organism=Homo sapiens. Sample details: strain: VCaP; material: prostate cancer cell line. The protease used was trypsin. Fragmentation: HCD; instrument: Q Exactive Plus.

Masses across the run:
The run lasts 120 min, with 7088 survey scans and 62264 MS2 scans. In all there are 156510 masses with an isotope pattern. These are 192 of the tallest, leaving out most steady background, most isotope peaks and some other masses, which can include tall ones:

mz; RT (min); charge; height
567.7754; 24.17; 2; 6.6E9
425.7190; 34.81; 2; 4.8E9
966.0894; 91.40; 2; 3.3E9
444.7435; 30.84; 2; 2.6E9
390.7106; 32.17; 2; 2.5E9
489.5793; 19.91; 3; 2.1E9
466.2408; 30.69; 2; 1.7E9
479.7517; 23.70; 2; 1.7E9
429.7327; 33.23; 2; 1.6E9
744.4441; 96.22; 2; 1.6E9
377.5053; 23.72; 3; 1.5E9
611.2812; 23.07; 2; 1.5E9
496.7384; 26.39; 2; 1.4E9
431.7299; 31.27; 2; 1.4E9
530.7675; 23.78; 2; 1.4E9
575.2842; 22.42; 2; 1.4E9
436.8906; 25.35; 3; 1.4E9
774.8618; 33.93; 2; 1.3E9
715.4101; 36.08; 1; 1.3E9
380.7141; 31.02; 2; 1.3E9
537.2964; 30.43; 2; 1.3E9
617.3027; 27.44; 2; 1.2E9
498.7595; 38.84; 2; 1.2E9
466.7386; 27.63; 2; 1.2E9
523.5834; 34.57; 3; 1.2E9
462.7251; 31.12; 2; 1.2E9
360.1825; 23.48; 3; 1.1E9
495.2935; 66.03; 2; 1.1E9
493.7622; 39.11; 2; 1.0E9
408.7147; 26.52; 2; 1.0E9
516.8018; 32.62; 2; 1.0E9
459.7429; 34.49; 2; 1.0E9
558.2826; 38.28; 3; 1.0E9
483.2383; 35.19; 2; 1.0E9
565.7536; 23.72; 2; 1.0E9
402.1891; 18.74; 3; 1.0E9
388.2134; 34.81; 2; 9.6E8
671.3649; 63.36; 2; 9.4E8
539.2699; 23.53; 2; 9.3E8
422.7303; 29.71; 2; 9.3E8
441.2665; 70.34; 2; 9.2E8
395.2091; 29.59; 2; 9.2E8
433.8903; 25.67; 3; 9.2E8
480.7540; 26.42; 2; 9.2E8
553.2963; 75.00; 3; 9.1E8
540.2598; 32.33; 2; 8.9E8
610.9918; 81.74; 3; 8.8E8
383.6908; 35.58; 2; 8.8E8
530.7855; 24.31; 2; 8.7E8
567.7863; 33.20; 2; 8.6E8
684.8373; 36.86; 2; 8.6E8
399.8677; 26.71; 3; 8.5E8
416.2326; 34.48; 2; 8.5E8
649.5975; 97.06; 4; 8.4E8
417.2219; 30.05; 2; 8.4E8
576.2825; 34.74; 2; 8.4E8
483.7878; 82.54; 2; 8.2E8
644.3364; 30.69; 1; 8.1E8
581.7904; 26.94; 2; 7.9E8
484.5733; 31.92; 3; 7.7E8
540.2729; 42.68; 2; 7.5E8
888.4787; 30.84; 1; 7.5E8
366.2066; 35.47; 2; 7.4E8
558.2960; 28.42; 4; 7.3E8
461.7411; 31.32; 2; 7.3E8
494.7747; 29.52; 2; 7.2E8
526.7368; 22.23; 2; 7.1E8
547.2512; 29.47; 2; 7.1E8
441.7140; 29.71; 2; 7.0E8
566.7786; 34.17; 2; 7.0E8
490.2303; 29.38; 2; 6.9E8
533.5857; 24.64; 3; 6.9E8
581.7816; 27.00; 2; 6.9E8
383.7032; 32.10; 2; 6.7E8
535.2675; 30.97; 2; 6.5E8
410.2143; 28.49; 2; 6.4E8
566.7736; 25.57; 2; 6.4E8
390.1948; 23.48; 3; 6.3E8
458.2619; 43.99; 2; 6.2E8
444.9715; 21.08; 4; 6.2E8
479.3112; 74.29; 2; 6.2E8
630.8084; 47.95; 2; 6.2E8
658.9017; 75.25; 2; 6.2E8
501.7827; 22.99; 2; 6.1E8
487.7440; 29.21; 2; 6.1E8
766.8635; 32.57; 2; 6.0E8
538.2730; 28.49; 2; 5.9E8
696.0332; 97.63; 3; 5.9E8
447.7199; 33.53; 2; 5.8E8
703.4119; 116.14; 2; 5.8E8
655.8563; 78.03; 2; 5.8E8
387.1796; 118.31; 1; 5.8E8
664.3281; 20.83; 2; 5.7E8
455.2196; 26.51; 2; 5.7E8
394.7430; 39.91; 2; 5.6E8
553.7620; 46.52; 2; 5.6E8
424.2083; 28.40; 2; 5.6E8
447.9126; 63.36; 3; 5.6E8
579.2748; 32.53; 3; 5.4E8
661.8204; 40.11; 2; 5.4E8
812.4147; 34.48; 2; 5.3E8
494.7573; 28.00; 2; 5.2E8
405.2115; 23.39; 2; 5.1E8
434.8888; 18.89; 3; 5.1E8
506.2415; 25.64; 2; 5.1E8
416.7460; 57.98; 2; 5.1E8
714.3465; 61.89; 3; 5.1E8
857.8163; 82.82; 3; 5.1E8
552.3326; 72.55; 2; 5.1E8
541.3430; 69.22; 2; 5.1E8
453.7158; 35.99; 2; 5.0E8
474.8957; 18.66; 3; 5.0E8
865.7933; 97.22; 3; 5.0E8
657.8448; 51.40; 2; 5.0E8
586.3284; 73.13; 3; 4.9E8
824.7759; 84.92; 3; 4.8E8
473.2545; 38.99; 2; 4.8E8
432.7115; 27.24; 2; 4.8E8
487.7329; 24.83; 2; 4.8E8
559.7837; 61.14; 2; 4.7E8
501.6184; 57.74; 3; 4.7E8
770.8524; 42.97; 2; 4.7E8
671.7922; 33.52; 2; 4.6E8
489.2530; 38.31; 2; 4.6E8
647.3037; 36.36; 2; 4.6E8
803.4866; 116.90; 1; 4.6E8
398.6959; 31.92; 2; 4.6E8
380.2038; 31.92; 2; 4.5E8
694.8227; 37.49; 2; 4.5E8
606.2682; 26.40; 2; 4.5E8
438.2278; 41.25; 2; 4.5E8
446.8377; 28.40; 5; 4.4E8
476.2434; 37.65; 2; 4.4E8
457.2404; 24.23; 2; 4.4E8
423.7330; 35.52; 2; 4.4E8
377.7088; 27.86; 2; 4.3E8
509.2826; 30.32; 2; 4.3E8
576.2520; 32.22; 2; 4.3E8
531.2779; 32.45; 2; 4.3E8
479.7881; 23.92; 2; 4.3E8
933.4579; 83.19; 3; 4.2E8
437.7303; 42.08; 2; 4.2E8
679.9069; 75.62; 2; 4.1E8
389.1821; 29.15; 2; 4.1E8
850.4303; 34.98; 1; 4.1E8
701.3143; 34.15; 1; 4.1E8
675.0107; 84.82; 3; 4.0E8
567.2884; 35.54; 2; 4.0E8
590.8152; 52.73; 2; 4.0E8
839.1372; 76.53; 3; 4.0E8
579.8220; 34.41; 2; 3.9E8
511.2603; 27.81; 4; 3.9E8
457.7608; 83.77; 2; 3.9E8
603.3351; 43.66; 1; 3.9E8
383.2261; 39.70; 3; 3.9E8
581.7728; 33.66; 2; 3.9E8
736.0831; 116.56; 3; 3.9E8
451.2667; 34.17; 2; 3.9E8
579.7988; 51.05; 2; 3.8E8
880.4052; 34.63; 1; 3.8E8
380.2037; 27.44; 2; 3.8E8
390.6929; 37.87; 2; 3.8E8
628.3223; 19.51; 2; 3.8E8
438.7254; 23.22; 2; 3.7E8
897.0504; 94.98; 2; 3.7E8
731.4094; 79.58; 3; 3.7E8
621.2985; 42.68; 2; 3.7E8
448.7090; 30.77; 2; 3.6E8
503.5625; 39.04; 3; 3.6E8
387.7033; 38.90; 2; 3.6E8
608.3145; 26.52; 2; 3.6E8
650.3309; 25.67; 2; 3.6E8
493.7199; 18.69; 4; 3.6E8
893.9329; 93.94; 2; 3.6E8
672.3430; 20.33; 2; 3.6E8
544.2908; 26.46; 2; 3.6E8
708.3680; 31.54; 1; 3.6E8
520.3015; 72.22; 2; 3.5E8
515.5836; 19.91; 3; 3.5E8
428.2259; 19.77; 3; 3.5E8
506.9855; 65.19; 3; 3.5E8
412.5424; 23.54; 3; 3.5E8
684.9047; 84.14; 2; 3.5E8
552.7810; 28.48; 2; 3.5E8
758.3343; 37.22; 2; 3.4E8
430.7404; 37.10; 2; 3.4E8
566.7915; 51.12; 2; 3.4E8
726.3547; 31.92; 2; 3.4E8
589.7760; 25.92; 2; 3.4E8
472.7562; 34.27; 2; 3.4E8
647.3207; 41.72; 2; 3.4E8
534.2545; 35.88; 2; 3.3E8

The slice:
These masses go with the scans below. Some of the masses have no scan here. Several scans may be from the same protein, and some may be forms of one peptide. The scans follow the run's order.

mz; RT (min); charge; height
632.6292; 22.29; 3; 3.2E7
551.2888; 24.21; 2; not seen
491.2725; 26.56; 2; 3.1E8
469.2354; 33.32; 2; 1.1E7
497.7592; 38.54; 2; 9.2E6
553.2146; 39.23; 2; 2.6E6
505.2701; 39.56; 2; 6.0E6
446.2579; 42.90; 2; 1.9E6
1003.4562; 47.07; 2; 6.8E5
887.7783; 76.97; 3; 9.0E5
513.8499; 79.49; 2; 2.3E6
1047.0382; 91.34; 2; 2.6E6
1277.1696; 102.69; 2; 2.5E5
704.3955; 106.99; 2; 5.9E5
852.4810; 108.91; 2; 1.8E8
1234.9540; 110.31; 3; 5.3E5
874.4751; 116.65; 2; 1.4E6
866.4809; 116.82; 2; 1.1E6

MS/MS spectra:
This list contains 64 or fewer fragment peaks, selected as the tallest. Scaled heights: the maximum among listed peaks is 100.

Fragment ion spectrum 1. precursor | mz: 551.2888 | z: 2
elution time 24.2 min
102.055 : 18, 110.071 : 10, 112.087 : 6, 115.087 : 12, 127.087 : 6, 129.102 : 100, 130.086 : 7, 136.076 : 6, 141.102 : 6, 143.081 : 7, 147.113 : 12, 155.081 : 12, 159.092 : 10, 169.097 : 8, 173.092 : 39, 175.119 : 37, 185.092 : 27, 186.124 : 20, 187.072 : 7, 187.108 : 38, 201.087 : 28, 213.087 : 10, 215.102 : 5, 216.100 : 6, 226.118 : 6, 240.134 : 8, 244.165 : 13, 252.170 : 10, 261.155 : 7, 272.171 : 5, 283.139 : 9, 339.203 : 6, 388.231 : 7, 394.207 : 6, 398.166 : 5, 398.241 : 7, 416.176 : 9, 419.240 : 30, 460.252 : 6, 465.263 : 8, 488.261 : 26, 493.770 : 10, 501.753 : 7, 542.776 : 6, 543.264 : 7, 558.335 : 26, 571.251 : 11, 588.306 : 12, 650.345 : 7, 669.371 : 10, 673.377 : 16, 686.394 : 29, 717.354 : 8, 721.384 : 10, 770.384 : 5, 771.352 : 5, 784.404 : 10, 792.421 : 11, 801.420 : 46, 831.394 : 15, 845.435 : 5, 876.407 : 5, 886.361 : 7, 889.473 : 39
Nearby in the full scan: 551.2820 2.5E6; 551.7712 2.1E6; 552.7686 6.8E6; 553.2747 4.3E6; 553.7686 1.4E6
Peptide candidates:
1. DGKDQGINVR (confidence 99%)
From: Epsin-2 (EPN2, O95208)
Marked peaks: y1 (175.119), y3 (388.231), y5 (558.335), y6 (686.394), y7 (801.420), y8++ (465.263), y9++ (493.770), b4 (416.176), y6-NH3 (669.371), b3-H2O (283.139), b4-H2O (398.166), parent-NH3++ (542.776), imm. R-NH3 (112.087)

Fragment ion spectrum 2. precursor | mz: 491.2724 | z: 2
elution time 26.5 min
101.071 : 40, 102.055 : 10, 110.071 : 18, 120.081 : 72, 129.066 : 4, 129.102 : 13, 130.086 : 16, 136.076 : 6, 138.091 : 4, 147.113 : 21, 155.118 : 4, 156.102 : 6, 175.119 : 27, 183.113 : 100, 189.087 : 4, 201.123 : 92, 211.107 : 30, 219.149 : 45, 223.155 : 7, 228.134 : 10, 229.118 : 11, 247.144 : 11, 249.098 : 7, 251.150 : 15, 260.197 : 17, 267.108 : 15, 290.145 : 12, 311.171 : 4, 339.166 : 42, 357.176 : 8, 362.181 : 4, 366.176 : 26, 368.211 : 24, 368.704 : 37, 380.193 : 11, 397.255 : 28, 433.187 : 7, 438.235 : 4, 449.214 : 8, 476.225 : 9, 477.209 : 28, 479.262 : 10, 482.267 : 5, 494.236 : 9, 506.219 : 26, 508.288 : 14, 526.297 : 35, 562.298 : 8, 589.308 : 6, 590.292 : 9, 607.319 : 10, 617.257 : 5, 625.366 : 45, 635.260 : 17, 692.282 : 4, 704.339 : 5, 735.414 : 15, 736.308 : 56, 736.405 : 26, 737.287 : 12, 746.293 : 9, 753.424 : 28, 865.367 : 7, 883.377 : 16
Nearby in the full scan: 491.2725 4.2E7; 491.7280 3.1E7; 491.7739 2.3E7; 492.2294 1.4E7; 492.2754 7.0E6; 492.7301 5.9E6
Peptide candidates:
1. EVQVEHIK (confidence 99%)
From: Carboxymethylenebutenolidase homolog (CMBL, Q96DG6)
Marked peaks: y1 (147.113), y2 (260.197), y3 (397.255), y4 (526.297), y5 (625.366), y6 (753.424), b2 (229.118), b3 (357.176), y1-H2O (129.102), y1-NH3 (130.086), y4-H2O (508.288), y6-H2O (735.414), y6-H2O++ (368.211), y6-NH3++ (368.704), b2-H2O (211.107), b3-H2O (339.166), b4-H2O (438.235), b6-H2O (704.339), a1 (102.055), a2 (201.123), parent-H2O++ (482.267), internal HI-CO (223.155), internal VQ (228.134), internal EH-H2O (249.098), internal HI (251.150), internal EH (267.108), internal EHI-H2O (362.181), internal VEH (366.176), internal EHI (380.193), internal VEHI (479.262), internal QVEH (494.236), imm. Q (101.071), imm. H (110.071)

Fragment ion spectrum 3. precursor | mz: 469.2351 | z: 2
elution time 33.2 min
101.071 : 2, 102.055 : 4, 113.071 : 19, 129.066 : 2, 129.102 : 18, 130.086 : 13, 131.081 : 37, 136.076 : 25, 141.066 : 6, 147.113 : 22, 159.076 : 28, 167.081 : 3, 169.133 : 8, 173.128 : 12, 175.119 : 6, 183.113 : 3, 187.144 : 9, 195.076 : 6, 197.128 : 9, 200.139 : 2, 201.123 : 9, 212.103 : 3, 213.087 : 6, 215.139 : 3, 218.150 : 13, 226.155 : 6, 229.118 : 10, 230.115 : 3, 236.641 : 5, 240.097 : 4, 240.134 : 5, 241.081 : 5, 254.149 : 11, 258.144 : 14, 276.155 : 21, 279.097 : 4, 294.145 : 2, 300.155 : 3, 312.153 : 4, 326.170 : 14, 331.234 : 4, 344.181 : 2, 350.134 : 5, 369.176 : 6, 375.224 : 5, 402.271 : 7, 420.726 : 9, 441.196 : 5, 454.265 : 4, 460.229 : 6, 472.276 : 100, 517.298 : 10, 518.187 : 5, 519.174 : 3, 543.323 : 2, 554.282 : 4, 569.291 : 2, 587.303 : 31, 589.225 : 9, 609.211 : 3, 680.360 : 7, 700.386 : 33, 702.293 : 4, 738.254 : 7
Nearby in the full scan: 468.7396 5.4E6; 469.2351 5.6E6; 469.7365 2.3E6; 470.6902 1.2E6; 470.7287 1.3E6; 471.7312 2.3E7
Peptide candidates:
1. QEYDALAK (confidence 99%)
From: THO complex subunit 7 (THOC7, Q6I9Y2)
Marked peaks: y1 (147.113), y2 (218.150), y3 (331.234), y4 (402.271), y5 (517.298), y6 (680.360), y1-H2O (129.102), y1-NH3 (130.086), y2-H2O (200.139), y2-NH3 (201.123), b2-H2O (240.097), b2-NH3 (241.081), b4-H2O (518.187), b4-NH3 (519.174), b5-H2O (589.225), a1 (101.071), a2 (230.115), parent-H2O++ (460.229), internal DAL (300.155), internal YDA (350.134), imm. E (102.055), imm. Y (136.076)

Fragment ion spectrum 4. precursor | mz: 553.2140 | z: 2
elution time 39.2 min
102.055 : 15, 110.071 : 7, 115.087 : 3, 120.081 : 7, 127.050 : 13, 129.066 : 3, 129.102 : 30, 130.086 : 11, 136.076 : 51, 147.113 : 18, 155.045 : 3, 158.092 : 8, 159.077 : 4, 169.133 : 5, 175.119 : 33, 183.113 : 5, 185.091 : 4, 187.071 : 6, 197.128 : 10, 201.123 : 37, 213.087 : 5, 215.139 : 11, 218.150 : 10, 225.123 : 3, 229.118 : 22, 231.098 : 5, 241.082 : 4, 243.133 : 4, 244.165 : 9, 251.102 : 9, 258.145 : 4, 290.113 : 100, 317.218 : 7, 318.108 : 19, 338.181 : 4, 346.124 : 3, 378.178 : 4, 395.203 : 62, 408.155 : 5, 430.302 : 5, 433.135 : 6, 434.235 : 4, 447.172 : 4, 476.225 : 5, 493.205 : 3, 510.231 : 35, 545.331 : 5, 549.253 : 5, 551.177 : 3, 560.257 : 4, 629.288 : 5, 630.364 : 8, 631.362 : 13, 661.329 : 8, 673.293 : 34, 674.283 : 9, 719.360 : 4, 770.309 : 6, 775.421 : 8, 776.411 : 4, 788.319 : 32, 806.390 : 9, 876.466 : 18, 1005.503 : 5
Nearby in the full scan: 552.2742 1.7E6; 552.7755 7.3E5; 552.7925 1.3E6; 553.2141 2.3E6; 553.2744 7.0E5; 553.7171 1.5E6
Peptide candidates:
1. D(-18.01)GYDYDGYR (confidence 85%)
2. anything else (confidence 15%)
From: Serine/arginine-rich splicing factor 1 (SRSF1, Q07955)
Marked peaks: y1 (175.119), y2 (338.181), y3 (395.203), y4 (510.231), y5 (673.293), y6 (788.319), b2 (155.045), b3 (318.108), b4 (433.135), y1-NH3 (158.092), y3-NH3 (378.178), y4-NH3 (493.205), y6-H2O (770.309), a2 (127.050), a3 (290.113), imm. Y (136.076)

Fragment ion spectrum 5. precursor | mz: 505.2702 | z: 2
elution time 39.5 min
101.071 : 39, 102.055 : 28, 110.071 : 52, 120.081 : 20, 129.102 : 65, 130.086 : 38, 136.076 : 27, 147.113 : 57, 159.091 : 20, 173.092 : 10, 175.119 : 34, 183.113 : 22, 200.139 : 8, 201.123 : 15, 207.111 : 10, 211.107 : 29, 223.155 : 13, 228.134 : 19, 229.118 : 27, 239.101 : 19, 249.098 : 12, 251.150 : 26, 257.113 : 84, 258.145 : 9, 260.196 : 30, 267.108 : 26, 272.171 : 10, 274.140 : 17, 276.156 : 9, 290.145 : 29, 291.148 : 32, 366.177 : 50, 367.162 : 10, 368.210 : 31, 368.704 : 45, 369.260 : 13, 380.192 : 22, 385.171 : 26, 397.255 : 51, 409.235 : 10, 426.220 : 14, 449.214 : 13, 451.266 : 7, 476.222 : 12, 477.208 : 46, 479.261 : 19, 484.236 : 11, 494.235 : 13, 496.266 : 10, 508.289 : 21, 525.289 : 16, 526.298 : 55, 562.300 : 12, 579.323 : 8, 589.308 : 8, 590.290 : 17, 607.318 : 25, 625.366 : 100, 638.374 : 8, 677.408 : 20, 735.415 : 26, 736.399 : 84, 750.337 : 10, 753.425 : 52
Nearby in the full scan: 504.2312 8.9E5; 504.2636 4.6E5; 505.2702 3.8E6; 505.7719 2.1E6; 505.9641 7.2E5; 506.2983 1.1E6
Against scan 2, the neutral mass is about 28.00 Da heavier. Recurring here: that scan's y1, y2, y3, y4, y5 and y6. Shifted by that mass: that scan's b2 to 257.113, b3 to 385.171.
Peptide candidates:
1. (+27.99)-EVQVEHIK (confidence 80%)
2. anything else (confidence 20%)
From: Carboxymethylenebutenolidase homolog (CMBL, Q96DG6), if the peptide is right
Marked peaks: y1 (147.113), y2 (260.196), y3 (397.255), y4 (526.298), y5 (625.366), y6 (753.425), b2 (257.113), b3 (385.171), b4 (484.236), b6 (750.337), y1-H2O (129.102), y1-NH3 (130.086), y4-H2O (508.289), y6-H2O (735.415), y6-NH3 (736.399), y6-H2O++ (368.210), y6-NH3++ (368.704), b2-H2O (239.101), b3-H2O (367.162), a2 (229.118), parent-H2O++ (496.266), internal VQ-CO (200.139), internal HI-CO (223.155), internal VQ (228.134), internal EH-H2O (249.098), internal HI (251.150), internal EH (267.108), internal VEH (366.177), internal EHI (380.192), internal VEHI (479.261), internal QVEH (494.235), imm. Q (101.071), imm. E (102.055), imm. H (110.071)

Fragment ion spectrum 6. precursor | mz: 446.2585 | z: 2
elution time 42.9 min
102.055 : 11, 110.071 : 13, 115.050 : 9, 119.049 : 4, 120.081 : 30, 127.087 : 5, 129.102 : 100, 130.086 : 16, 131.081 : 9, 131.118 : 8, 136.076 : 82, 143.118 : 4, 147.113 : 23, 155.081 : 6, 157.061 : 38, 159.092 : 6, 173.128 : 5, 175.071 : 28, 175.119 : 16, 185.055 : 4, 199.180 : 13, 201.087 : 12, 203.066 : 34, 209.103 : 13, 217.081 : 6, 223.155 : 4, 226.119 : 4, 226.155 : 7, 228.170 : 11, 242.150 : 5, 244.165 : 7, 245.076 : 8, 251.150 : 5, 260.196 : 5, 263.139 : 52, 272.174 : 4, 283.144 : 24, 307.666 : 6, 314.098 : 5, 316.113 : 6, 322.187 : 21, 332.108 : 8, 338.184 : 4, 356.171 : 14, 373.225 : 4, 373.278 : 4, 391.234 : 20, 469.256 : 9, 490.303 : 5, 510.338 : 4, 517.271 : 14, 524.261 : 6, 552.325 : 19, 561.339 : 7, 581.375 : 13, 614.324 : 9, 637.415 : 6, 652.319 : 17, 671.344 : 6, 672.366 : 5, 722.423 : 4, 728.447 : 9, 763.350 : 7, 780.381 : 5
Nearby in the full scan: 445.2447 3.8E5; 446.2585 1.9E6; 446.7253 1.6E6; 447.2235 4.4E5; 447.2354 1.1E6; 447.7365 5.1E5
Peptide candidates:
1. YFAHIIK (confidence 99%)
From: AMP deaminase 2 (AMPD2, Q01433)
Marked peaks: y1 (147.113), y2 (260.196), y3 (373.278), y4 (510.338), y5 (581.375), y6 (728.447), y1-H2O (129.102), y1-NH3 (130.086), a2 (283.144), internal AHI (322.187), internal FAH (356.171), internal FAHI (469.256), imm. H (110.071), imm. F (120.081), imm. Y (136.076)

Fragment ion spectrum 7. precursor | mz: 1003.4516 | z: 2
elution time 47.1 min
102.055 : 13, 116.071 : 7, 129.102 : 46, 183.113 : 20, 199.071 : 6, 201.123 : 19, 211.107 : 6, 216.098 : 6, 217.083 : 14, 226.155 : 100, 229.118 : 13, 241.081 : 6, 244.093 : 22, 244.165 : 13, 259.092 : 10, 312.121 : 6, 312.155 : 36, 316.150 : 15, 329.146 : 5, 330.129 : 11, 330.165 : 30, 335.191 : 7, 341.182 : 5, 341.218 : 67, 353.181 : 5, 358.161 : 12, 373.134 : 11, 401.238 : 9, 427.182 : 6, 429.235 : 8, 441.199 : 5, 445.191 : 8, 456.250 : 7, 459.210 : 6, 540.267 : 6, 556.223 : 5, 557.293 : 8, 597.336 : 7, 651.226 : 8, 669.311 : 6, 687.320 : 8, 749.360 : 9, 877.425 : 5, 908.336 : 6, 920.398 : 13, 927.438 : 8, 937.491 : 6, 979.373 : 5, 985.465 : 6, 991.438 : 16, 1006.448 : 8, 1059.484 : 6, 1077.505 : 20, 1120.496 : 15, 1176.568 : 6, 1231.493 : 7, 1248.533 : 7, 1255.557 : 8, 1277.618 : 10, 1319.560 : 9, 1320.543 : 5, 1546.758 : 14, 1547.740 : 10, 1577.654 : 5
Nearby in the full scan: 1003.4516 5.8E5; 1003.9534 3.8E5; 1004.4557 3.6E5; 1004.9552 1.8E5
Peptide candidates:
1. LSEVEEAQEASM(+15.99)ETDPKP (confidence 99%)
From: THO complex subunit 7 (THOC7, Q6I9Y2)
Marked peaks: y1 (116.071), y2 (244.165), y3 (341.218), y4 (456.250), y5 (557.293), y8 (920.398), y9 (991.438), y10 (1120.496), y11 (1248.533), y12 (1319.560), y14 (1577.654), b2 (201.123), b3 (330.165), b4 (429.235), b6 (687.320), b12 (1320.543), y2-H2O (226.155), y9-CH4SO (927.438), y11-NH3 (1231.493), b2-H2O (183.113), b3-H2O (312.155), b5-H2O (540.267), b6-H2O (669.311), a4 (401.238), internal EEA-H2O (312.121), internal SEV (316.150), internal EAQ (329.146), internal EEA (330.129), internal DPK (341.182), internal EVE (358.161), internal SEVE (445.191), imm. E (102.055)

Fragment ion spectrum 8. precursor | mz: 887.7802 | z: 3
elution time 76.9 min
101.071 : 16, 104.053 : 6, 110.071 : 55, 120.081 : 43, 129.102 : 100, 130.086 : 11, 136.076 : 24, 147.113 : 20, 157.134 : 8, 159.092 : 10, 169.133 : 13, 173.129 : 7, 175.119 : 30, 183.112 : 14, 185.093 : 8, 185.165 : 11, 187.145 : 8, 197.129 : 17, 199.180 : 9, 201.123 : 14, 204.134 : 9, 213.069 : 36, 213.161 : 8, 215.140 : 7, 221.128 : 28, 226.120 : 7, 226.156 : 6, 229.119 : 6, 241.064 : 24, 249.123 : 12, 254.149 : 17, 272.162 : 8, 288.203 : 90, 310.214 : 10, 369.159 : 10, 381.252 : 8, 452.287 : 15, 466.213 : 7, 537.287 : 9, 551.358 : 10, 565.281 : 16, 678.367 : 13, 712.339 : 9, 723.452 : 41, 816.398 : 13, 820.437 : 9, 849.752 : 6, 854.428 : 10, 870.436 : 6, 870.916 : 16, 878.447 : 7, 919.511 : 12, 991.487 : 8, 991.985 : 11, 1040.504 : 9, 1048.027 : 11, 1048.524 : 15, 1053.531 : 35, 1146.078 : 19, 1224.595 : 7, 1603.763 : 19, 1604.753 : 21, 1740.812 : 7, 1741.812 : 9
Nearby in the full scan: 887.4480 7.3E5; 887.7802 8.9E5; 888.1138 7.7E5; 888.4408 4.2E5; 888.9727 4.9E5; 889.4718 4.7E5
Peptide candidates:
1. TFTTQETITNAETAKEW(+31.99)FLQAAK (confidence 30%)
2. anything else (confidence 70%)
From: Glucose-6-phosphate isomerase (GPI, P06744), if the peptide is right
Marked peaks: y1 (147.113), y15++ (870.436), b2 (249.123), y1-H2O (129.102), y1-NH3 (130.086), y2-NH3 (201.123), y3-NH3 (272.162), y7-NH3 (878.447), a2 (221.128), imm. Q (101.071), imm. F (120.081), imm. W (159.092)

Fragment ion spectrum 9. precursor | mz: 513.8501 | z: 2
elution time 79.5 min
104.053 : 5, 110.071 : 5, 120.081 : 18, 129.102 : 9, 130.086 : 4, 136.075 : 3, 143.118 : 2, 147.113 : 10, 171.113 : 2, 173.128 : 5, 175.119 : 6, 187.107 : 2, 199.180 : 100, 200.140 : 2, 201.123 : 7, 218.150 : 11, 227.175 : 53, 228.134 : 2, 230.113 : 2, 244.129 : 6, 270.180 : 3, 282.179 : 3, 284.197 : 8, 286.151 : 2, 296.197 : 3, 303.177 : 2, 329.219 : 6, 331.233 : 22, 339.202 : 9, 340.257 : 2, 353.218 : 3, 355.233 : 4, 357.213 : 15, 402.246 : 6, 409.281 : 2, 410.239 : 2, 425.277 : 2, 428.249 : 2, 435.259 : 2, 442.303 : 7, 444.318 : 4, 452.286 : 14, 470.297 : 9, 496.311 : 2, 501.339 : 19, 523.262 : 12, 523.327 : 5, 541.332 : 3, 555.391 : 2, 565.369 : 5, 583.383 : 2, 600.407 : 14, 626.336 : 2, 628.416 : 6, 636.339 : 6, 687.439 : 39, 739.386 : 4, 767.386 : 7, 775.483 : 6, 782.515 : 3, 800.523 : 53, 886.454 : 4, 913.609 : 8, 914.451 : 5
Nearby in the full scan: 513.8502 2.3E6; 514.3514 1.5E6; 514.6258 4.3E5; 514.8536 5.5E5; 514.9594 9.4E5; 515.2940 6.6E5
Peptide candidates:
1. LLLSVGILAK (confidence 99%)
From: CMP-sialic acid transporter (SLC35A1, P78382)
Marked peaks: y1 (147.113), y2 (218.150), y3 (331.233), y4 (444.318), y5 (501.339), y6 (600.407), y7 (687.439), y8 (800.523), y9 (913.609), b2 (227.175), b3 (340.257), b6 (583.383), y1-H2O (129.102), y1-NH3 (130.086), y2-H2O (200.140), y2-NH3 (201.123), y8-H2O (782.515), b4-H2O (409.281), b6-H2O (565.369), a2 (199.180), internal GI-CO (143.118), internal GI (171.113), internal SV (187.107), internal SVG (244.129), internal VGI (270.180), internal GIL (284.197), internal GILA (355.233), internal LSVG (357.213)
Another precursor seems to contribute: RPPGDIMFLLVQR, charge 3, m/z 514.63; its peaks: y1 (175.119), y2 (303.177), y3 (402.246), b5 (523.262), y5 (628.416), b7 (767.386), y6 (775.483), b8 (914.451)

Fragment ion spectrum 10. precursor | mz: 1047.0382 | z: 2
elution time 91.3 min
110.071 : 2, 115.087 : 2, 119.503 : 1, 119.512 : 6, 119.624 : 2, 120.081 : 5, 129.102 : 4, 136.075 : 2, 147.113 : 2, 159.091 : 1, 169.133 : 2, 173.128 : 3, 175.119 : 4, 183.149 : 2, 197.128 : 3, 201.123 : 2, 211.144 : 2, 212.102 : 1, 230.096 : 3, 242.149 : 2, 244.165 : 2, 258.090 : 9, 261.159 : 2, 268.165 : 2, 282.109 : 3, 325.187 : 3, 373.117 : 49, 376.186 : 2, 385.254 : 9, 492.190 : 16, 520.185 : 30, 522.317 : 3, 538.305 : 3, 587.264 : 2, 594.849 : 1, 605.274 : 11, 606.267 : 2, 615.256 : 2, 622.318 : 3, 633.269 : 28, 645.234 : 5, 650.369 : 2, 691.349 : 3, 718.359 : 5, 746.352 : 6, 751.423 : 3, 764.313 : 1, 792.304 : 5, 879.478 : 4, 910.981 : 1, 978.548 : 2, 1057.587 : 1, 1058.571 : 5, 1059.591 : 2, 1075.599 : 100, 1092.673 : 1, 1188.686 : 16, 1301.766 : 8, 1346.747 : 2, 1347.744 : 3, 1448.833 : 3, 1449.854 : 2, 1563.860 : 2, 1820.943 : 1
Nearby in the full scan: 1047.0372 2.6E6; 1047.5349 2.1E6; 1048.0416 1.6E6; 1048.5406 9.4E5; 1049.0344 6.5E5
Peptide candidates:
1. (+27.99)-MIPC(+57.02)DFLIPVQTQHPIR (confidence 90%)
From: Glucose-6-phosphate isomerase (GPI, P06744)
Marked peaks: y1 (175.119), y3 (385.254), y4 (522.317), y5 (650.369), y6 (751.423), y7 (879.478), y8 (978.548), y9 (1075.599), y9++ (538.305), y10 (1188.686), y10++ (594.849), y11 (1301.766), y12 (1448.833), y13 (1563.860), y15 (1820.943), y15++ (910.981), b5 (645.234), b6 (792.304), y9-H2O (1057.587), y9-NH3 (1058.571), a6 (764.313), internal PV-CO (169.133), internal IP-CO (183.149), internal PV (197.128), internal IP (211.144), internal PC(+57.02)-CO (230.096), internal PC(+57.02) (258.090), internal FL (261.159), internal PVQ (325.187), internal PC(+57.02)D (373.117), internal DFL (376.186), internal PC(+57.02)DF (520.185), internal PC(+57.02)DFL (633.269), internal PVQTQH (691.349), internal PC(+57.02)DFLI (746.352), imm. H (110.071), imm. F (120.081)

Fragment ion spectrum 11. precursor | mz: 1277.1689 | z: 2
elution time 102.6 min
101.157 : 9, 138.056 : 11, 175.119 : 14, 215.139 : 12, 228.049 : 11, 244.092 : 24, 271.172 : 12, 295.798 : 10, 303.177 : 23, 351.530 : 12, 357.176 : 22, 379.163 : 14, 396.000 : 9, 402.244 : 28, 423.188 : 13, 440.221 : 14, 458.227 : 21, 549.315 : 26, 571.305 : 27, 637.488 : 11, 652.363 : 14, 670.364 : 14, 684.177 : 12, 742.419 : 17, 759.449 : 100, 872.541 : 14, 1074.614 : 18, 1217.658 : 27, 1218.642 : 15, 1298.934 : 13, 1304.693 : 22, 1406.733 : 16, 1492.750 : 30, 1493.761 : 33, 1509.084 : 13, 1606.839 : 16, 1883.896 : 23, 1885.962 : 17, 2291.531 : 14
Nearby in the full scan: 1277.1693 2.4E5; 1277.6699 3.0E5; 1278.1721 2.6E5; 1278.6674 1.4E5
Peptide candidates:
1. TLQDLVYDLSTSGSGSGLPLFVQR (confidence 99%)
From: Activin receptor type-1B (ACVR1B, P36896)
Marked peaks: y1 (175.119), y2 (303.177), y3 (402.244), y4 (549.315), y6 (759.449), y7 (872.541), y12 (1217.658), y13 (1304.693), y15 (1492.750), b2 (215.139), b4 (458.227), b5 (571.305), b6 (670.364), y6-NH3 (742.419), b4-H2O (440.221), b6-H2O (652.363), internal QD (244.092), internal LQD (357.176), y15 isotope (1493.761)

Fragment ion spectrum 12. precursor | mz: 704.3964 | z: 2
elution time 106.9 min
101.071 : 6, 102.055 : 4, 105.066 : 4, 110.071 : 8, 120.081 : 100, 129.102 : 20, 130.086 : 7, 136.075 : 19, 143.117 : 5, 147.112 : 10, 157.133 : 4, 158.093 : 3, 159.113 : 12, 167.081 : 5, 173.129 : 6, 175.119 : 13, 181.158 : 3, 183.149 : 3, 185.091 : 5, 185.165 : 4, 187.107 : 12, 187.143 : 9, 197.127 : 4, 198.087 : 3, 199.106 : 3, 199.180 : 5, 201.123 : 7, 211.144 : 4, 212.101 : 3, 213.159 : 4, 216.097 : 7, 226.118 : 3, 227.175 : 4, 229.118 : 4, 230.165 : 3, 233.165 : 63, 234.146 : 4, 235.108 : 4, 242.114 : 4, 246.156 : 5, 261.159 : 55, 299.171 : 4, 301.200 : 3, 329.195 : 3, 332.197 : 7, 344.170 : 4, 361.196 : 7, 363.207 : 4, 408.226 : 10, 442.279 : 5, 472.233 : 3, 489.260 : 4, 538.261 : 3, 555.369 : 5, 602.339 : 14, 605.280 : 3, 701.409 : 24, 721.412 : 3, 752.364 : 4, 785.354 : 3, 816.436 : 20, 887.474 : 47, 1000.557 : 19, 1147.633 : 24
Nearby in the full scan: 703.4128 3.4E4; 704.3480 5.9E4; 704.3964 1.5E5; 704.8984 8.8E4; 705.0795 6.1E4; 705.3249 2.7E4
Peptide candidates:
1. FLFLADVLQWR (confidence 99%)
From: Disco-interacting protein 2 homolog A (DIP2A, Q14689)
Marked peaks: y1 (175.119), y2 (361.196), y3 (489.260), y4 (602.339), y5 (701.409), y6 (816.436), y7 (887.474), y8 (1000.557), y9 (1147.633), b2 (261.159), b3 (408.226), y1-NH3 (158.093), y2-NH3 (344.170), y3-NH3 (472.233), a2 (233.165), internal VL-CO (185.165), internal VL (213.159), internal FLA (332.197), imm. Q (101.071), imm. F (120.081)

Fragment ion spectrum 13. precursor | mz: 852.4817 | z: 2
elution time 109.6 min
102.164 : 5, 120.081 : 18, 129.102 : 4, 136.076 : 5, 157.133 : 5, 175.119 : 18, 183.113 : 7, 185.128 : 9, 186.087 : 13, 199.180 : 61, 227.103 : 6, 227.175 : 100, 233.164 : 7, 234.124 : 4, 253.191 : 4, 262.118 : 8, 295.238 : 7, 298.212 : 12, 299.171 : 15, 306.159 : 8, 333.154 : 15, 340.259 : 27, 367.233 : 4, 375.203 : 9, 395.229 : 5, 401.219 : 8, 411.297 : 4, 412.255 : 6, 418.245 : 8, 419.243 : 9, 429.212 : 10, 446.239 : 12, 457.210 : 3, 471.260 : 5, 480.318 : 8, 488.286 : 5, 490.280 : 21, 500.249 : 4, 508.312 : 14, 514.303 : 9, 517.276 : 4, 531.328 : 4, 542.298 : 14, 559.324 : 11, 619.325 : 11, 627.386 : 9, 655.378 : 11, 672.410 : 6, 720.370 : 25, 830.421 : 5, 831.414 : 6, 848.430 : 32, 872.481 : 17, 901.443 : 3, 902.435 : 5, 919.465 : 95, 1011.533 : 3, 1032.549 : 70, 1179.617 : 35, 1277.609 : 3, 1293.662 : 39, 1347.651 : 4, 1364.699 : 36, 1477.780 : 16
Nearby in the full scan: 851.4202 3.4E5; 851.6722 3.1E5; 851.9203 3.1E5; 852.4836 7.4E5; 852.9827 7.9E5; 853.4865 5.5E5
Peptide candidates:
1. ILLANFLAQTEALMR (confidence 99%)
From: Glucose-6-phosphate isomerase (GPI, P06744)
Marked peaks: y1 (175.119), y2 (306.159), y3 (419.243), y4 (490.280), y5 (619.325), y6 (720.370), y7 (848.430), y8 (919.465), y9 (1032.549), y10 (1179.617), y11 (1293.662), y12 (1364.699), y13 (1477.780), b2 (227.175), b3 (340.259), b4 (411.297), b6 (672.410), y7-H2O (830.421), y8-NH3 (902.435), b5-NH3 (508.312), b6-NH3 (655.378), a2 (199.180), internal LA-CO (157.133), internal LA (185.128), internal AN (186.087), internal NF-CO (234.124), internal NF (262.118), internal LLA (298.212), internal LAN (299.171), internal ANF (333.154), internal NFL (375.203), internal LLAN (412.255), internal LANF (446.239), imm. F (120.081)

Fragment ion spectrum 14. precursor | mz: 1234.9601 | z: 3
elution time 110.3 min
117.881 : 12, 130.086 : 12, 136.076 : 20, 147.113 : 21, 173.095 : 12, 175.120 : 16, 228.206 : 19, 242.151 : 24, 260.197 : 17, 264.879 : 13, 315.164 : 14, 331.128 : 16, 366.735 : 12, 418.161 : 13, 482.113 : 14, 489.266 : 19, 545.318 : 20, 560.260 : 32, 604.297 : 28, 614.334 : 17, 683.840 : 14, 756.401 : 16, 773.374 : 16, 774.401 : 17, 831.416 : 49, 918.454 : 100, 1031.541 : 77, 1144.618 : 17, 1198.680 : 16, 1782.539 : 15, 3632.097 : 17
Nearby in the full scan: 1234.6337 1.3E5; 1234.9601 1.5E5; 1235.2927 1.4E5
Peptide candidates: unknown

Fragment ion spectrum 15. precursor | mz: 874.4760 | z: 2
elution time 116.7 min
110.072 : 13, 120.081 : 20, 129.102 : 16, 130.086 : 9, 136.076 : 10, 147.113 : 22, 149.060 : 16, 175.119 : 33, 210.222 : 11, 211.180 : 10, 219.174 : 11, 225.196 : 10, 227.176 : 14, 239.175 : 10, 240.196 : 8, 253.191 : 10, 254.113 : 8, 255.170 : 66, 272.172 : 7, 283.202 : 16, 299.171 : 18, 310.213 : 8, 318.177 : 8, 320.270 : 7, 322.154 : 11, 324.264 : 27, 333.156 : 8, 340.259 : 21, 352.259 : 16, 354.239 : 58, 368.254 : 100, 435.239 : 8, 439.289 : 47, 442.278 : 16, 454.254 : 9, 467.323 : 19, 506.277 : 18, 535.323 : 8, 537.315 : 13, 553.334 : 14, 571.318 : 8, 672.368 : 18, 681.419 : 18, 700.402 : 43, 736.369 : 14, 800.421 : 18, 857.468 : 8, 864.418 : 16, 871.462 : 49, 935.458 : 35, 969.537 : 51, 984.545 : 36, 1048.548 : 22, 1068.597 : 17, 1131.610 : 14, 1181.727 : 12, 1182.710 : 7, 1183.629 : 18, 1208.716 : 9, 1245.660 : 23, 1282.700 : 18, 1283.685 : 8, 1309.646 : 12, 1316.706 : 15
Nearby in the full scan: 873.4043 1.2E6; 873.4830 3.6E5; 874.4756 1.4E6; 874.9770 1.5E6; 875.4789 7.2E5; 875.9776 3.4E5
Peptide candidates:
1. (+27.99)-ILLANFLAQTEALM(+15.99)R (confidence 90%)
From: Glucose-6-phosphate isomerase (GPI, P06744)
Marked peaks: y1 (175.119), y2 (322.154), y3 (435.239), y4 (506.277), y6 (736.369), y7 (864.418), y8 (935.458), y9 (1048.548), y11 (1309.646), b2 (255.170), b3 (368.254), b4 (439.289), b5 (553.334), b6 (700.402), y4-CH4SO (442.278), y5-CH4SO (571.318), y6-CH4SO (672.368), y7-CH4SO (800.421), y8-CH4SO (871.462), y9-CH4SO (984.545), y10-CH4SO (1131.610), y11-CH4SO (1245.660), b5-H2O (535.323), a2 (227.176), a3 (340.259), internal LAN (299.171), internal ANF (333.156), imm. F (120.081)

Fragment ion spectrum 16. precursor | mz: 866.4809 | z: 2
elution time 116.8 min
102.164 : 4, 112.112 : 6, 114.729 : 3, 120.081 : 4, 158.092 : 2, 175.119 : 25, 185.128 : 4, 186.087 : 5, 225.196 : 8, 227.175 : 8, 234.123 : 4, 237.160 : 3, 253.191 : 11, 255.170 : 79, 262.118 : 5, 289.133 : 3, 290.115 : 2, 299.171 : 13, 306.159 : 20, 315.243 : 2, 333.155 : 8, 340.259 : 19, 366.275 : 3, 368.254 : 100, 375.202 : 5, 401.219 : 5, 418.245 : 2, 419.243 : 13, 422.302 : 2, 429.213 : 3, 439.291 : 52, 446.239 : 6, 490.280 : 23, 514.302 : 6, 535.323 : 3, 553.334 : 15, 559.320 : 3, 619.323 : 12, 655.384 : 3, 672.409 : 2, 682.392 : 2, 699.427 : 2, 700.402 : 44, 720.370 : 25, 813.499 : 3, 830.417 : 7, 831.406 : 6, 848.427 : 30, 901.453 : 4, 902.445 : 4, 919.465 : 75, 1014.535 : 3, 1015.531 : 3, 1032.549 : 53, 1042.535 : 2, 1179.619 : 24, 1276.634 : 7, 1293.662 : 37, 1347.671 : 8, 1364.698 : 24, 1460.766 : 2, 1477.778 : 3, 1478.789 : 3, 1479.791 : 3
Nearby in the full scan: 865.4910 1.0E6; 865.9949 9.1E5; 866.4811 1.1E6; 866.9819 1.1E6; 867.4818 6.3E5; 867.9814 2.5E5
Relative to scan 15, the neutral mass is about 15.99 Da lighter. Shared peaks include that scan's b2, b3, b4, b5, b6 and y1. Shifted by that mass: that scan's y2 to 306.159, y3 to 419.243, y4 to 490.280, y6 to 720.370, y7 to 848.427.
Peptide candidates:
1. (+27.99)-ILLANFLAQTEALMR (confidence 90%)
From: Glucose-6-phosphate isomerase (GPI, P06744)
Marked peaks: y1 (175.119), y2 (306.159), y3 (419.243), y4 (490.280), y5 (619.323), y6 (720.370), y7 (848.427), y8 (919.465), y9 (1032.549), y10 (1179.619), y11 (1293.662), y12 (1364.698), y13 (1477.778), b2 (255.170), b3 (368.254), b4 (439.291), b5 (553.334), b6 (700.402), y1-NH3 (158.092), y2-NH3 (289.133), y7-H2O (830.417), y7-NH3 (831.406), y8-H2O (901.453), y8-NH3 (902.445), y9-H2O (1014.535), y9-NH3 (1015.531), y11-NH3 (1276.634), y12-NH3 (1347.671), y13-NH3 (1460.766), b2-H2O (237.160), b5-H2O (535.323), b6-H2O (682.392), a2 (227.175), a3 (340.259), a6 (672.409), internal LA (185.128), internal AN (186.087), internal NF-CO (234.123), internal NF (262.118), internal LAN (299.171), internal ANF (333.155), internal NFL (375.202), internal LANF (446.239), imm. F (120.081), y13 isotope (1478.789), y13 2nd isotope (1479.791)

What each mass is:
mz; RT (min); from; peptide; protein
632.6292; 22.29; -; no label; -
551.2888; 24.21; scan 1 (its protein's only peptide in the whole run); DGKDQGINVR; EPN2 (rests on one peptide)
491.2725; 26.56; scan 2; EVQVEHIK; CMBL
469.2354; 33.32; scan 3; QEYDALAK; THOC7
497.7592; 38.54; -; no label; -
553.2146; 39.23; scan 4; D(-18.01)GYDYDGYR; SRSF1
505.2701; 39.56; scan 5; (+27.99)-EVQVEHIK (uncertain); CMBL, if the peptide is right
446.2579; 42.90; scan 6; YFAHIIK; AMPD2
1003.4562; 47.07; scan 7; LSEVEEAQEASM(+15.99)ETDPKP; THOC7
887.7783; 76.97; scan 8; TFTTQETITNAETAKEW(+31.99)FLQAAK (only a guess); GPI, if the peptide is right
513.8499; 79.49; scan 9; LLLSVGILAK; SLC35A1
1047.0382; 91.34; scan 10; (+27.99)-MIPC(+57.02)DFLIPVQTQHPIR; GPI
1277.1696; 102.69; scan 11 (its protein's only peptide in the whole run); TLQDLVYDLSTSGSGSGLPLFVQR; ACVR1B (rests on one peptide)
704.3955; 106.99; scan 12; FLFLADVLQWR; DIP2A
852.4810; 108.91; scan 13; ILLANFLAQTEALMR; GPI
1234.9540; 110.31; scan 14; no label; -
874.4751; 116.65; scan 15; (+27.99)-ILLANFLAQTEALM(+15.99)R; GPI
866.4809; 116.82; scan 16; (+27.99)-ILLANFLAQTEALMR; GPI

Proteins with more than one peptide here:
- Scans 3 and 7: 2 peptides of THO complex subunit 7 (THOC7, Q6I9Y2). These scans cover residues 117-124 and 187-204 of its 204 residues.
- Scans 10, 13, 15 and 16: 2 peptides of Glucose-6-phosphate isomerase (GPI, P06744). These scans cover residues 401-417 and 424-438 of its 558 residues. Scan 8 may belong here too.